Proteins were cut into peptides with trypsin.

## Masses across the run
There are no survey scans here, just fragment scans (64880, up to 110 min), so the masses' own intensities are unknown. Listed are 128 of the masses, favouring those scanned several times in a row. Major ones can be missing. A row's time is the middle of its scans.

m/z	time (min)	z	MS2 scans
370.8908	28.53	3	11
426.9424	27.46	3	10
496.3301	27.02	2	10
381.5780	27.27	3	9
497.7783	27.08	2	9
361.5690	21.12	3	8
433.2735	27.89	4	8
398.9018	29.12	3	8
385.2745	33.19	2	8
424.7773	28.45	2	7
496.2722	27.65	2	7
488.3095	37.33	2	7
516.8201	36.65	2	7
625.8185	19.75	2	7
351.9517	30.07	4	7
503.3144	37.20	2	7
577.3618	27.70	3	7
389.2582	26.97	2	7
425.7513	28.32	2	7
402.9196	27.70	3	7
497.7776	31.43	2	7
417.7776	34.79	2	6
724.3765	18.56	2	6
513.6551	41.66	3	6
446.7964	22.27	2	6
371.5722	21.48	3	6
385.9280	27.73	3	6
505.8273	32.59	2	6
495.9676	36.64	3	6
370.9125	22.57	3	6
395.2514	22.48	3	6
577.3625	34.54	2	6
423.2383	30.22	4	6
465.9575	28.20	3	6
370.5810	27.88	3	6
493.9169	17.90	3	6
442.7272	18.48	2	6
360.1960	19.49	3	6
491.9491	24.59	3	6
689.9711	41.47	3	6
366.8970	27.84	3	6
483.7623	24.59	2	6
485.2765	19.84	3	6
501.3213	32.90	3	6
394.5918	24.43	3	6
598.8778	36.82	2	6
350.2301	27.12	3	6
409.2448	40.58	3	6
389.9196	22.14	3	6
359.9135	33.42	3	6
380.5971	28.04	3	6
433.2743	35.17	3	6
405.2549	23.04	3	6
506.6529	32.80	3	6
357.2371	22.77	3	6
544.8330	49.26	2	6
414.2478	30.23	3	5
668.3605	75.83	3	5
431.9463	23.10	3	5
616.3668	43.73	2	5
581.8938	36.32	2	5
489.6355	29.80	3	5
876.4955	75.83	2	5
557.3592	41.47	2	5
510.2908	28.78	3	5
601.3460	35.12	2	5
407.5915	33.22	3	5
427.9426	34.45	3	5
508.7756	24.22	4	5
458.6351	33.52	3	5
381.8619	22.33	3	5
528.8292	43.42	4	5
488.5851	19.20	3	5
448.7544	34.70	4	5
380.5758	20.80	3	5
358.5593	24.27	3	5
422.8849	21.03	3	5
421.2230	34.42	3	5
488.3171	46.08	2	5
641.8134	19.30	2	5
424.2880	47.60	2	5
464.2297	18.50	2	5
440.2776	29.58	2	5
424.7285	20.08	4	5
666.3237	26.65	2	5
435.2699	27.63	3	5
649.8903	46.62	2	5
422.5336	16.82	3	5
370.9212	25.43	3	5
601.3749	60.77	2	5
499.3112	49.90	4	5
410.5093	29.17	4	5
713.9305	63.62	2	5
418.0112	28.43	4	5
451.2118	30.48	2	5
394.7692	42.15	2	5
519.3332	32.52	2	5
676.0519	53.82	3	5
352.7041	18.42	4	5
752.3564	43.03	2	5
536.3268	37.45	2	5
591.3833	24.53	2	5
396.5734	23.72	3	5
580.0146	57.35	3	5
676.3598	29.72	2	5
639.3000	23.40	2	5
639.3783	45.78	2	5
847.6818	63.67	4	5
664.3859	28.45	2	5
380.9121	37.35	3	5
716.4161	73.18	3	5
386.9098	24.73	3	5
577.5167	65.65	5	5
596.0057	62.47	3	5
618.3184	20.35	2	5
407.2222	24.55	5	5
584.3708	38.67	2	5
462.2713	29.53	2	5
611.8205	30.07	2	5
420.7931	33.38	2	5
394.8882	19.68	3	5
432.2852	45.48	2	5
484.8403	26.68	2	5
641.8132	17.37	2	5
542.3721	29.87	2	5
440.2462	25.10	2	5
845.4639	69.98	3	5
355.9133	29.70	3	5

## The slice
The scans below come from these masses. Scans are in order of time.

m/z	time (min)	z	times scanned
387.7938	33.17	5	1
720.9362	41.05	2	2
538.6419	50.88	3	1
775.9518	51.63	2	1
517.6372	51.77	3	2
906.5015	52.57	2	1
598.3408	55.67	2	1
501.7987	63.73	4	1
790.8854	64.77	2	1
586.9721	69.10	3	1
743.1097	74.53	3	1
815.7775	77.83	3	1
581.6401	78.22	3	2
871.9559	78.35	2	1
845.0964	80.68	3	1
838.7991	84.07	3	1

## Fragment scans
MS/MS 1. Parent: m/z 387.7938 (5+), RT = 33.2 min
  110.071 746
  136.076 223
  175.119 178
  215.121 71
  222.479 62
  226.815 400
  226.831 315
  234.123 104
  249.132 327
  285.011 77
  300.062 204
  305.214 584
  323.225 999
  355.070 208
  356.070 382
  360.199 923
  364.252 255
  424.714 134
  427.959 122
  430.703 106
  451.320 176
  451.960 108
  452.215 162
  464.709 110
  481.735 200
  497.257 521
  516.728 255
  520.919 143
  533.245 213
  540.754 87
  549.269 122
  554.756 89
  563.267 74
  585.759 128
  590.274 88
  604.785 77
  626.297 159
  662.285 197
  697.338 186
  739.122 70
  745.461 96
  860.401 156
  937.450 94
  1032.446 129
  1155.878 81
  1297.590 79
Interpretation: [TMTpro]-LNFSHGDYAEHGQR
Posterior probability: 99%
Fragment annotation: 175.119 y1 | 360.199 y3 | 497.257 y4 | 249.132 y4^2 | 626.297 y5 | 697.338 y6 | 860.401 y7 | 430.703 y7^2 | 1032.446 y9 | 516.728 y9^2 | 110.071 Imm-H | 136.076 Imm-Y | 305.214 cleaved tag

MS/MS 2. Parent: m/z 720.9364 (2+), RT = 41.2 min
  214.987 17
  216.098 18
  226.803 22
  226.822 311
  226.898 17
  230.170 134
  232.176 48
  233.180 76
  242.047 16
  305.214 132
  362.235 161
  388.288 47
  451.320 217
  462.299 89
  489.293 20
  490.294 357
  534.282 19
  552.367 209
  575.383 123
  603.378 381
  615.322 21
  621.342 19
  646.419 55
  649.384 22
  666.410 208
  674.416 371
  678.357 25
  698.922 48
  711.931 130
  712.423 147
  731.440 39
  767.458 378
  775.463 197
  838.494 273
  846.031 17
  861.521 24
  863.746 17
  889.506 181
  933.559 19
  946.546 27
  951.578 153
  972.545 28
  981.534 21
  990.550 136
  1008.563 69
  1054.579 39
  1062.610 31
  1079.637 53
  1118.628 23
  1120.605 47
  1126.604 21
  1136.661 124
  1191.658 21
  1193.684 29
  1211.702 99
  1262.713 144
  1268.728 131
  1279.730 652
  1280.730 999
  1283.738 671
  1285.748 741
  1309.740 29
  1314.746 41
Interpretation: [TMTpro]-GQLATNTK[TMTpro]
Posterior probability: 99%
Fragment annotation: 451.320 y1 | 552.367 y2 | 666.410 y3 | 767.458 y4 | 838.494 y5 | 951.578 y6 | 1079.637 y7 | 362.235 b1 | 490.294 b2 | 603.378 b3 | 674.416 b4 | 775.463 b5 | 889.506 b6 | 990.550 b7 | 649.384 y3-NH3 | 933.559 y6-H2O | 1062.610 y7-NH3 | 972.545 b7-H2O | 462.299 a2 | 575.383 a3 | 646.419 a4 | 711.931 precursor-H2O^2 | 712.423 precursor-NH3^2 | 216.098 internal TN | 305.214 cleaved tag

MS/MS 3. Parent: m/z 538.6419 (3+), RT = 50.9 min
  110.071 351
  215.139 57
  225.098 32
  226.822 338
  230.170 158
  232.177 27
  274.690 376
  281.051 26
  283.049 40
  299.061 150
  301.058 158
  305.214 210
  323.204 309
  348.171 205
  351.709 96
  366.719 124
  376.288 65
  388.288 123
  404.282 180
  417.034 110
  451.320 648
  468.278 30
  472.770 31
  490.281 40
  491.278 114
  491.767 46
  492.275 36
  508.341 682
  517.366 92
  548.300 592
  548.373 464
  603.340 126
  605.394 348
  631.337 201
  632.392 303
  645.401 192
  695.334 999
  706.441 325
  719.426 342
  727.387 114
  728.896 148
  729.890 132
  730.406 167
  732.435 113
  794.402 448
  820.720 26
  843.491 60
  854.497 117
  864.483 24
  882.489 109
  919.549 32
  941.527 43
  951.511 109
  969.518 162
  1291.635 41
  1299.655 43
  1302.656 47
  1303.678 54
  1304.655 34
Interpretation: [TMTpro]-VLDSYSHGK[TMTpro]
Posterior probability: 99%
Fragment annotation: 451.320 y1 | 508.341 y2 | 645.401 y3 | 323.204 y3^2 | 732.435 y4 | 366.719 y4^2 | 491.767 y6^2 | 404.282 b1 | 517.366 b2 | 632.392 b3 | 719.426 b4 | 882.489 b5 | 969.518 b6 | 864.483 b5-H2O | 951.511 b6-H2O | 376.288 a1 | 854.497 a5 | 941.527 a6 | 110.071 Imm-H | 305.214 cleaved tag
Probable co-eluting peptide: [TMTpro]-GEGM[Oxidation]VLTGPK[TMTpro] (3+), giving 491.278 b2 | 548.300 b3 | 548.373 y2 | 605.394 y3 | 695.334 b4 | 706.441 y4 | 794.402 b5

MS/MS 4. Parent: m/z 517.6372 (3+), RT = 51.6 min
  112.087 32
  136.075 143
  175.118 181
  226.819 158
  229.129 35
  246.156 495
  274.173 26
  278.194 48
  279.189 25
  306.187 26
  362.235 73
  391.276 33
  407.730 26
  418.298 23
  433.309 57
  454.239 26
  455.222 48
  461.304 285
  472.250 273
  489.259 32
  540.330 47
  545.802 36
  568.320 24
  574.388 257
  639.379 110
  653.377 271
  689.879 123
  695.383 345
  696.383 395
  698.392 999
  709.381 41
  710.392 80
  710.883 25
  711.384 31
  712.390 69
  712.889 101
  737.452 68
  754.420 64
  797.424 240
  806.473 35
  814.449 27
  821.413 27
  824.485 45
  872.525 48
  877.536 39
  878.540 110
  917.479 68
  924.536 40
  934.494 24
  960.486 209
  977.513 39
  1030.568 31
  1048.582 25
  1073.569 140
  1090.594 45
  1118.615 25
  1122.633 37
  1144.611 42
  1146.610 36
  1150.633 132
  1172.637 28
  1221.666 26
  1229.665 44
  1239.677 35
Interpretation: [TMTpro]-GVLYSVRPEAR
Posterior probability: 99%
Fragment annotation: 175.118 y1 | 246.156 y2 | 472.250 y4 | 814.449 y7 | 407.730 y7^2 | 977.513 y8 | 489.259 y8^2 | 1090.594 y9 | 545.802 y9^2 | 362.235 b1 | 461.304 b2 | 574.388 b3 | 737.452 b4 | 824.485 b5 | 540.330 b7^2 | 653.377 b9^2 | 229.129 y2-NH3 | 454.239 y4-H2O | 455.222 y4-NH3 | 710.392 y6-NH3 | 797.424 y7-NH3 | 960.486 y8-NH3 | 1073.569 y9-NH3 | 1172.637 y10-NH3 | 806.473 b5-H2O | 433.309 a2 | 112.087 Imm-R-NH3 | 136.075 Imm-Y

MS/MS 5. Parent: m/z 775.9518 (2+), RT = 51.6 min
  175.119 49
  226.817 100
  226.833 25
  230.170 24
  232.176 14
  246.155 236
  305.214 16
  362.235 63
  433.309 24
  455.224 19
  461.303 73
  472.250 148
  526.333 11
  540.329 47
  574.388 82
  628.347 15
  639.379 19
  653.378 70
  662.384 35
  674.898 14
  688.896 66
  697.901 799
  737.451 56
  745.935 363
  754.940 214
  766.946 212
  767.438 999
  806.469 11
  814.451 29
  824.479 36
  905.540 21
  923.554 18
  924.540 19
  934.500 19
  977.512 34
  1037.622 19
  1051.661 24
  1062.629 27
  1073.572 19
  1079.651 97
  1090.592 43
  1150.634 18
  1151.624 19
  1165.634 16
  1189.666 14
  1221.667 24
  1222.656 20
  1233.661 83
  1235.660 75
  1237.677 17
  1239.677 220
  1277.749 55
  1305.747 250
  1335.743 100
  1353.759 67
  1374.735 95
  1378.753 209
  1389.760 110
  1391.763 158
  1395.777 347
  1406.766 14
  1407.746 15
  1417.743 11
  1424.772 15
Same neutral mass as scan 4, in a different charge state and at about the same time. The peaks in common include scan 4's b7^2, b9^2, y1, y2, y4, y7, y8 and y9.
Interpretation: [TMTpro]-GVLYSVRPEAR
Posterior probability: 99%
Fragment annotation: 175.119 y1 | 246.155 y2 | 472.250 y4 | 628.347 y5 | 814.451 y7 | 977.512 y8 | 1090.592 y9 | 1189.666 y10 | 362.235 b1 | 461.303 b2 | 574.388 b3 | 737.451 b4 | 824.479 b5 | 923.554 b6 | 1079.651 b7 | 540.329 b7^2 | 1305.747 b9 | 653.378 b9^2 | 688.896 b10^2 | 455.224 y4-NH3 | 1073.572 y9-NH3 | 806.469 b5-H2O | 905.540 b6-H2O | 1062.629 b7-NH3 | 433.309 a2 | 1051.661 a7 | 1277.749 a9 | 766.946 precursor-H2O^2 | 767.438 precursor-NH3^2 | 305.214 cleaved tag

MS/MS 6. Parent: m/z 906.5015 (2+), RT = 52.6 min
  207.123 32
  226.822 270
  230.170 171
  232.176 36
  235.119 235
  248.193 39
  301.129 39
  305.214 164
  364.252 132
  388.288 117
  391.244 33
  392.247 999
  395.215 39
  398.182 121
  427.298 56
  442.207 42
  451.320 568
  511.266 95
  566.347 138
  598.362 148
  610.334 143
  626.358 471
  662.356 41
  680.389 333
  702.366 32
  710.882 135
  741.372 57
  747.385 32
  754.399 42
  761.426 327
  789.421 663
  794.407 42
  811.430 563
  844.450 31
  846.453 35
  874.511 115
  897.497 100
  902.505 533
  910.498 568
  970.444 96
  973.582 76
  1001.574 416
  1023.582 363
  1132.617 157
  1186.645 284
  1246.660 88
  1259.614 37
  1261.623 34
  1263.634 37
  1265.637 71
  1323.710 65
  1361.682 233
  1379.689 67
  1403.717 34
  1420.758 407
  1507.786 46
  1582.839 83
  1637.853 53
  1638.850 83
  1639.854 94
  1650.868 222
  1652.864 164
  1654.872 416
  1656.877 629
Interpretation: [TMTpro]-SPHYIVMNDK[TMTpro]
Posterior probability: 99%
Fragment annotation: 451.320 y1 | 566.347 y2 | 680.389 y3 | 811.430 y4 | 910.498 y5 | 1023.582 y6 | 1186.645 y7 | 1323.710 y8 | 662.356 y8^2 | 1420.758 y9 | 710.882 y9^2 | 392.247 b1 | 626.358 b3 | 789.421 b4 | 902.505 b5 | 1001.574 b6 | 1132.617 b7 | 1246.660 b8 | 1361.682 b9 | 794.407 y4-NH3 | 702.366 y9-NH3^2 | 364.252 a1 | 598.362 a3 | 761.426 a4 | 874.511 a5 | 973.582 a6 | 897.497 precursor-H2O^2 | 207.123 internal PH-CO | 235.119 internal PH | 301.129 internal HY | 398.182 internal PHY | 511.266 internal PHYI | 610.334 internal PHYIV | 741.372 internal PHYIVM | 305.214 cleaved tag

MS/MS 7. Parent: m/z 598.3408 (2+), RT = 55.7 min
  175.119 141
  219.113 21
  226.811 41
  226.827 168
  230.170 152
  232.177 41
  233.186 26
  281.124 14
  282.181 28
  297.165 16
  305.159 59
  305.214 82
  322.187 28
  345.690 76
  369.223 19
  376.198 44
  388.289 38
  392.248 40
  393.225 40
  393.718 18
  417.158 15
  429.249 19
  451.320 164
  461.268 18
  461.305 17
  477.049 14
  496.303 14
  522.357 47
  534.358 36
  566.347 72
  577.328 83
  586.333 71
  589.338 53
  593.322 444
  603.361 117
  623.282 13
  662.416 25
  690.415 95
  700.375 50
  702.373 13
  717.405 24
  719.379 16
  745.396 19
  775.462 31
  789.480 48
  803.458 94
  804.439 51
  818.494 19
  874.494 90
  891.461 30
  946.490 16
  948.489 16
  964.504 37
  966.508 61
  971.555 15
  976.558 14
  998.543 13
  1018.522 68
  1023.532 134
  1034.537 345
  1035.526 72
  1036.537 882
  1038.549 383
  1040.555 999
Interpretation: [TMTpro]-SSNPLAFR
Posterior probability: 99%
Fragment annotation: 175.119 y1 | 322.187 y2 | 393.225 y3 | 603.361 y5 | 717.405 y6 | 804.439 y7 | 392.248 b1 | 593.322 b3 | 803.458 b5 | 874.494 b6 | 305.159 y2-NH3 | 376.198 y3-NH3 | 586.333 y5-NH3 | 700.375 y6-NH3 | 393.718 y7-H2O^2 | 461.268 b2-H2O | 775.462 a5 | 589.338 precursor-H2O^2 | 282.181 internal PLA | 429.249 internal PLAF | 305.214 cleaved tag

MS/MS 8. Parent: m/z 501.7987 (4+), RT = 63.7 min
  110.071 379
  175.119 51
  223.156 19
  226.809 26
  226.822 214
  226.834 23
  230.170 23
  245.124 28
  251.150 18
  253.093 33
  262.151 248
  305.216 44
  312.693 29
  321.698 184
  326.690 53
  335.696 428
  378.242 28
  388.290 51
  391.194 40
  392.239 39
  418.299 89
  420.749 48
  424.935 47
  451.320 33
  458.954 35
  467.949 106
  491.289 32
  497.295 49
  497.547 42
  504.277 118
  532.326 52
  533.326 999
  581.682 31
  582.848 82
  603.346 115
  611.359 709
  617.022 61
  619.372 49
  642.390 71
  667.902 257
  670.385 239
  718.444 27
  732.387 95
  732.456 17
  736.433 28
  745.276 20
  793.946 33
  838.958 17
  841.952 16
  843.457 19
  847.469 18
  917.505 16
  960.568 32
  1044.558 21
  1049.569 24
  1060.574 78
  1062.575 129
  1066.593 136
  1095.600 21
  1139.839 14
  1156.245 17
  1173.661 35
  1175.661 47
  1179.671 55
Interpretation: [TMTpro]-LDHLGK[TMTpro]EVLESR
Posterior probability: 99%
Fragment annotation: 175.119 y1 | 262.151 y2 | 391.194 y3 | 504.277 y4 | 603.346 y5 | 732.387 y6 | 582.848 y7^2 | 611.359 y8^2 | 667.902 y9^2 | 736.433 y10^2 | 491.289 y10^3 | 793.946 y11^2 | 418.299 b1 | 533.326 b2 | 670.385 b3 | 335.696 b3^2 | 392.239 b4^2 | 420.749 b5^2 | 424.935 b6^3 | 467.949 b7^3 | 581.682 b10^3 | 245.124 y2-NH3 | 326.690 b3-H2O^2 | 642.390 a3 | 497.295 precursor-H2O^4 | 497.547 precursor-NH3^4 | 223.156 internal HL-CO | 251.150 internal HL | 253.093 internal DH | 619.372 internal GK[TMTpro]E | 718.444 internal GK[TMTpro]EV | 732.456 internal LGK[TMTpro]E | 110.071 Imm-H | 305.216 cleaved tag

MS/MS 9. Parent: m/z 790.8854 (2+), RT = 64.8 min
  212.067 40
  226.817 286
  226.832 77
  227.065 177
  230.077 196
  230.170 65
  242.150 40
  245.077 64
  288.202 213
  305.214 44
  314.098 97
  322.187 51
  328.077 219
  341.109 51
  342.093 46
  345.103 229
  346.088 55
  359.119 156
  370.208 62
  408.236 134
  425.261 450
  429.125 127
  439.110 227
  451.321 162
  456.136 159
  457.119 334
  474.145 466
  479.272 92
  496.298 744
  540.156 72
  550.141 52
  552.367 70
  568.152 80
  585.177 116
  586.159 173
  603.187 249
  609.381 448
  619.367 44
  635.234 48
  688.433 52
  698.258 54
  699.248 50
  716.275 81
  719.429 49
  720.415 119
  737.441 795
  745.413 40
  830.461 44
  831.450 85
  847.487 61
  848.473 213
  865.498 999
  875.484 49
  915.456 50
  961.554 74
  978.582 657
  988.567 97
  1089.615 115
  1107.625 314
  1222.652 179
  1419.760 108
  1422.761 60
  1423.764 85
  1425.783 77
Interpretation: [Acetyl]-SDNDELQQIAHLR
Posterior probability: 99%
Fragment annotation: 288.202 y2 | 425.261 y3 | 496.298 y4 | 609.381 y5 | 737.441 y6 | 865.498 y7 | 978.582 y8 | 1107.625 y9 | 1222.652 y10 | 245.077 b2 | 359.119 b3 | 474.145 b4 | 603.187 b5 | 716.275 b6 | 408.236 y3-NH3 | 479.272 y4-NH3 | 720.415 y6-NH3 | 848.473 y7-NH3 | 961.554 y8-NH3 | 1089.615 y9-H2O | 227.065 b2-H2O | 341.109 b3-H2O | 342.093 b3-NH3 | 456.136 b4-H2O | 457.119 b4-NH3 | 585.177 b5-H2O | 586.159 b5-NH3 | 698.258 b6-H2O | 699.248 b6-NH3 | 230.077 internal DN | 242.150 internal LQ | 322.187 internal IAH | 345.103 internal DND | 370.208 internal LQQ

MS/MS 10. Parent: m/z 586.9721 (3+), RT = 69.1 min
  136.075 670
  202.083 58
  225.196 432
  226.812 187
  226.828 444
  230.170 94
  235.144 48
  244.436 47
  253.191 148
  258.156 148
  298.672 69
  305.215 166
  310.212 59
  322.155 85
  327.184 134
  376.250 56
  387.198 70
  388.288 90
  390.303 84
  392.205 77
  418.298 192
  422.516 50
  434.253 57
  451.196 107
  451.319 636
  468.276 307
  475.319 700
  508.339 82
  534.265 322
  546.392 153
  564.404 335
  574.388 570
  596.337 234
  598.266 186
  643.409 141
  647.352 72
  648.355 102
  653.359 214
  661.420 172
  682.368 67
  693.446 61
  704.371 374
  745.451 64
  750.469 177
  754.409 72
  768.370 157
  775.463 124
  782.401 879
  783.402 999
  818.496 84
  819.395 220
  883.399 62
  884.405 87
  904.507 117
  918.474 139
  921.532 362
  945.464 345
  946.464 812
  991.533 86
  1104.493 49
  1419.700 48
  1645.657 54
Interpretation: [TMTpro]-LGVSNTDGLFEM[Oxidation]R
Posterior probability: 99%
Fragment annotation: 322.155 y2 | 451.196 y3 | 598.266 y4 | 768.370 y6 | 883.399 y7 | 418.298 b1 | 475.319 b2 | 574.388 b3 | 661.420 b4 | 775.463 b5 | 991.533 b7 | 258.156 y2-CH4SO | 387.198 y3-CH4SO | 534.265 y4-CH4SO | 647.352 y5-CH4SO | 704.371 y6-CH4SO | 819.395 y7-CH4SO | 643.409 b4-H2O | 390.303 a1 | 546.392 a3 | 305.215 cleaved tag

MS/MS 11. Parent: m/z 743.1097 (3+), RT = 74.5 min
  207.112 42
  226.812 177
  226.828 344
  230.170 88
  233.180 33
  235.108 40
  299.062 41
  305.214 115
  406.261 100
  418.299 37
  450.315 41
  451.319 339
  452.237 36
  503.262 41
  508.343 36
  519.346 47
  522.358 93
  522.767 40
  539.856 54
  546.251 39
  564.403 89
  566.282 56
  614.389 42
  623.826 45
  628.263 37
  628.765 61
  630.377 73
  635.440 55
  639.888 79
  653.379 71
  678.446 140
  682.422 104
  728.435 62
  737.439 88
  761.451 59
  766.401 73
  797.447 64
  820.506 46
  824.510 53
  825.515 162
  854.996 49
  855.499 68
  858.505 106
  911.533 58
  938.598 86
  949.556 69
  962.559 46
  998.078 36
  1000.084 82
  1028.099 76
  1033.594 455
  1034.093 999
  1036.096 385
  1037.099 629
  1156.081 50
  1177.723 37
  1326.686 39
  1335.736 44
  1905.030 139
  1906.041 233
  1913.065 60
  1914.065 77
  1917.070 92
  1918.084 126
Interpretation: [TMTpro]-TITSLETGTIRDLAK[TMTpro]
Posterior probability: 90%
Fragment annotation: 451.319 y1 | 522.358 y2 | 635.440 y3 | 1177.723 y8 | 639.888 y9^2 | 854.996 y13^2 | 911.533 y14^2 | 406.261 b1 | 519.346 b2 | 820.506 b5 | 949.556 b6 | 737.439 precursor-NH3^3 | 305.214 cleaved tag | 855.499 y13^2 iso1

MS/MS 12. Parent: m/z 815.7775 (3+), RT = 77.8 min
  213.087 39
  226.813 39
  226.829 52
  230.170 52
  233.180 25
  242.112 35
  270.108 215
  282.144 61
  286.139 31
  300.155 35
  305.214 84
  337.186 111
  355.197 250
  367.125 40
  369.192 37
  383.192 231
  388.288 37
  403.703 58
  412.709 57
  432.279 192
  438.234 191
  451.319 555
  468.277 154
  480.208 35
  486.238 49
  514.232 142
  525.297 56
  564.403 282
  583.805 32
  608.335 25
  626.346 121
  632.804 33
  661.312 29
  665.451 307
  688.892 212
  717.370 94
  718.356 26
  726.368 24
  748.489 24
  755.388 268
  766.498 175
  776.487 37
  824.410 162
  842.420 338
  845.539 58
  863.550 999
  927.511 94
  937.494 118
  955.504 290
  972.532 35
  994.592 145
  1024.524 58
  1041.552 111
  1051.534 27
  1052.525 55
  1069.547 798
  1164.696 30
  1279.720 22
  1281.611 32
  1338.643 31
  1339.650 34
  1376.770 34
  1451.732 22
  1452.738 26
Interpretation: [TMTpro]-YGTESLNPN[Deamidated]GLMPTTLK[TMTpro]
Posterior probability: 99%
Fragment annotation: 451.319 y1 | 564.403 y2 | 665.451 y3 | 766.498 y4 | 863.550 y5 | 432.279 y5^2 | 994.592 y6 | 1164.696 y8 | 1279.720 y9 | 1376.770 y10 | 688.892 y10^2 | 468.277 b1 | 525.297 b2 | 626.346 b3 | 755.388 b4 | 842.420 b5 | 955.504 b6 | 1069.547 b7 | 1338.643 b10 | 1451.732 b11 | 748.489 y4-H2O | 845.539 y5-H2O | 608.335 b3-H2O | 824.410 b5-H2O | 937.494 b6-H2O | 1051.534 b7-H2O | 1052.525 b7-NH3 | 927.511 a6 | 1041.552 a7 | 213.087 internal PN[Deamidated] | 270.108 internal PN[Deamidated]G | 282.144 internal PTT-H2O | 286.139 internal N[Deamidated]GL | 300.155 internal PTT | 383.192 internal PN[Deamidated]GL | 514.232 internal PN[Deamidated]GLM | 305.214 cleaved tag | 1339.650 b10 iso1 | 1452.738 b11 iso1

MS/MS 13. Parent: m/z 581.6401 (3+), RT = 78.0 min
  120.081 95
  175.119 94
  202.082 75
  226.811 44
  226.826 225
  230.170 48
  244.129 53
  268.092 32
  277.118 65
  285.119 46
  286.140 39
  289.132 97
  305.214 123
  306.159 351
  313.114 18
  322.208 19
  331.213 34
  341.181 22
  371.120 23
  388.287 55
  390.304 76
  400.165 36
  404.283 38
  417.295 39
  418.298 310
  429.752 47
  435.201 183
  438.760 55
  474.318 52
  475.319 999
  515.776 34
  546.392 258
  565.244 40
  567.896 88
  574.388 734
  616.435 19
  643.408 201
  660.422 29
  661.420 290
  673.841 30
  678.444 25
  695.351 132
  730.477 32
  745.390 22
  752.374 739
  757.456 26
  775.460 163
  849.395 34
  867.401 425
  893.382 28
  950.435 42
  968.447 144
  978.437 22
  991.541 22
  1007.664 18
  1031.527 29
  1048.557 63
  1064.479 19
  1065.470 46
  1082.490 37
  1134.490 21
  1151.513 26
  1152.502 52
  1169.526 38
Compared with scan 10, this peptide measures about 16.00 Da lighter. Recurring here: that scan's b1, b2, b3, b4, b5 and b7. Shifted by that mass: scan 10's y2 to 306.159, y3 to 435.201, y6 to 752.374, y7 to 867.401.
Interpretation: [TMTpro]-LGVSNTDGLFEMR
Posterior probability: 99%
Fragment annotation: 175.119 y1 | 306.159 y2 | 435.201 y3 | 695.351 y5 | 752.374 y6 | 867.401 y7 | 968.447 y8 | 1082.490 y9 | 1169.526 y10 | 418.298 b1 | 475.319 b2 | 574.388 b3 | 661.420 b4 | 775.460 b5 | 991.541 b7 | 1048.557 b8 | 289.132 y2-NH3 | 565.244 y4-NH3 | 849.395 y7-H2O | 950.435 y8-H2O | 1064.479 y9-H2O | 1065.470 y9-NH3 | 1151.513 y10-H2O | 1152.502 y10-NH3 | 643.408 b4-H2O | 757.456 b5-H2O | 1031.527 b8-NH3 | 390.304 a1 | 546.392 a3 | 202.082 internal SN | 244.129 internal GVS | 277.118 internal FE | 286.140 internal DGL | 120.081 Imm-F | 305.214 cleaved tag

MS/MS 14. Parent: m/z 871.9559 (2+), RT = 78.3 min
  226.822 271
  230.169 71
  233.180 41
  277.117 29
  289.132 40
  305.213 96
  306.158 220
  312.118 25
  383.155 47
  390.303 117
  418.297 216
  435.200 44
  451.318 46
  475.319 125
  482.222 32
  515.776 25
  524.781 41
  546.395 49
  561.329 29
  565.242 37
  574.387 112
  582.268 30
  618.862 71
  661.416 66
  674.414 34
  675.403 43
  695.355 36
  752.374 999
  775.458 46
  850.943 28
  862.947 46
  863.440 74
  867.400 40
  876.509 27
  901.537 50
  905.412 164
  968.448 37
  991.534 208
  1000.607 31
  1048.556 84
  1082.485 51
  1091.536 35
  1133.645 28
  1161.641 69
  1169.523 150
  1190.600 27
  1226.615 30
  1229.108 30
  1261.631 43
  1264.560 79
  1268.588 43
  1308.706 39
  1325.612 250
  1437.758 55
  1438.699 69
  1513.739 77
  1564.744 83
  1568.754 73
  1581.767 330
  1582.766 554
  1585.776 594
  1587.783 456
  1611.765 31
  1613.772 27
Same neutral mass as scan 13, at another charge and at about the same time. Recurring here: scan 13's y2, y3, y5, y6, y7, y8, y9 and y10.
Interpretation: [TMTpro]-LGVSNTDGLFEMR
Posterior probability: 99%
Fragment annotation: 306.158 y2 | 435.200 y3 | 582.268 y4 | 695.355 y5 | 752.374 y6 | 867.400 y7 | 968.448 y8 | 1082.485 y9 | 1169.523 y10 | 1268.588 y11 | 1325.612 y12 | 418.297 b1 | 475.319 b2 | 574.387 b3 | 661.416 b4 | 775.458 b5 | 876.509 b6 | 991.534 b7 | 1048.556 b8 | 1161.641 b9 | 1308.706 b10 | 1437.758 b11 | 289.132 y2-NH3 | 565.242 y4-NH3 | 390.303 a1 | 546.395 a3 | 1133.645 a9 | 862.947 precursor-H2O^2 | 863.440 precursor-NH3^2 | 277.117 internal FE | 305.213 cleaved tag

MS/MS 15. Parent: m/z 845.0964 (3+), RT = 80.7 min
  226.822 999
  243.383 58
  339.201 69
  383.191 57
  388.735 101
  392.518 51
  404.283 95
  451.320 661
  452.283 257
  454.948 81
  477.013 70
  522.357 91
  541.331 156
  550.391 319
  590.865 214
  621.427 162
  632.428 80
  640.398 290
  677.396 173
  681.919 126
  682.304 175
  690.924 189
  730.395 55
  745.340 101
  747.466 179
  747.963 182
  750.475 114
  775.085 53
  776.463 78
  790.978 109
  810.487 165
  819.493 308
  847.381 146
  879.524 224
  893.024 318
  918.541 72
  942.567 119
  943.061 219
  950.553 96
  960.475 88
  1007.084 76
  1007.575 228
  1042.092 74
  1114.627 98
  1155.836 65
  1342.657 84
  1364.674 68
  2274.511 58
Interpretation: [TMTpro]-FPQVAATGDGPDIIFW[Oxidation]AHDR
Posterior probability: 30%
Also possible: [TMTpro]-FPQVAATGDGPDIIFWAH[Oxidation]DR (prob. 5%); something else (prob. 65%)
These differ only in where the modification sits.
Fragment annotation, taking the likeliest candidate: 847.381 y6 | 960.475 y7 | 1342.657 y11 | 452.283 b1 | 677.396 b3 | 776.463 b4 | 918.541 b6 | 682.304 y5-H2O

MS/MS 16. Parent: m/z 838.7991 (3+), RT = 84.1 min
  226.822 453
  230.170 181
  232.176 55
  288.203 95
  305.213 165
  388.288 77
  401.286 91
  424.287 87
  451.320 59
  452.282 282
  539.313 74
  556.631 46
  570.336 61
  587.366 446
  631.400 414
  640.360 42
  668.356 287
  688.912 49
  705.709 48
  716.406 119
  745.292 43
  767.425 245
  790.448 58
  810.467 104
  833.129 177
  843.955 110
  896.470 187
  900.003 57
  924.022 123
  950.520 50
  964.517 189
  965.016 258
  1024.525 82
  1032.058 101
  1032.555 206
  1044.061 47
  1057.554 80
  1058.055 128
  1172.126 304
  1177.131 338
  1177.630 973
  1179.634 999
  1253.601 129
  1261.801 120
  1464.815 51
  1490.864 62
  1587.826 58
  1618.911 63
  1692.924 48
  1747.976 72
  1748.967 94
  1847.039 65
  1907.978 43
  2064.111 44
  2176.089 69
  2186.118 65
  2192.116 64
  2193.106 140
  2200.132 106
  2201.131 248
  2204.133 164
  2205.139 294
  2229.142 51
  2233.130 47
Interpretation: [TMTpro]-FSEVEQNDK[TMTpro]LEWLIR
Posterior probability: 99%
Fragment annotation: 288.203 y2 | 401.286 y3 | 587.366 y4 | 716.406 y5 | 1261.801 y7 | 631.400 y7^2 | 688.912 y8^2 | 1490.864 y9 | 1618.911 y10 | 1747.976 y11 | 1847.039 y12 | 924.022 y12^2 | 1032.058 y14^2 | 452.282 b1 | 539.313 b2 | 668.356 b3 | 767.425 b4 | 896.470 b5 | 1024.525 b6 | 1253.601 b8 | 900.003 b10^2 | 964.517 b11^2 | 1057.554 b12^2 | 570.336 y4-NH3 | 424.287 a1 | 640.360 a3 | 833.129 precursor-NH3^3 | 305.213 cleaved tag | 965.016 b11^2 iso1 | 1032.555 y14^2 iso1 | 1058.055 b12^2 iso1 | 1748.967 y11 iso1

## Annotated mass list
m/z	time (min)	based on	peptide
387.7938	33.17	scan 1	[TMTpro]-LNFSHGDYAEHGQR
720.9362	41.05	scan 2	[TMTpro]-GQLATNTK[TMTpro]
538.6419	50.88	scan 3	[TMTpro]-VLDSYSHGK[TMTpro]
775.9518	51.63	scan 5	[TMTpro]-GVLYSVRPEAR
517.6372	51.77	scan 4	[TMTpro]-GVLYSVRPEAR
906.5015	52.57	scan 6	[TMTpro]-SPHYIVMNDK[TMTpro]
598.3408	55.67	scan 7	[TMTpro]-SSNPLAFR
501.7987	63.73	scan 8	[TMTpro]-LDHLGK[TMTpro]EVLESR
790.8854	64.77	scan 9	[Acetyl]-SDNDELQQIAHLR
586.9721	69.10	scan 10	[TMTpro]-LGVSNTDGLFEM[Oxidation]R
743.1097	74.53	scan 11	[TMTpro]-TITSLETGTIRDLAK[TMTpro]
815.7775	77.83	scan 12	[TMTpro]-YGTESLNPN[Deamidated]GLMPTTLK[TMTpro]
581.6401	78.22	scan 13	[TMTpro]-LGVSNTDGLFEMR
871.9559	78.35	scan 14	[TMTpro]-LGVSNTDGLFEMR
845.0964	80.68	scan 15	[TMTpro]-FPQVAATGDGPDIIFW[Oxidation]AHDR (only a guess)
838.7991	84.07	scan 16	[TMTpro]-FSEVEQNDK[TMTpro]LEWLIR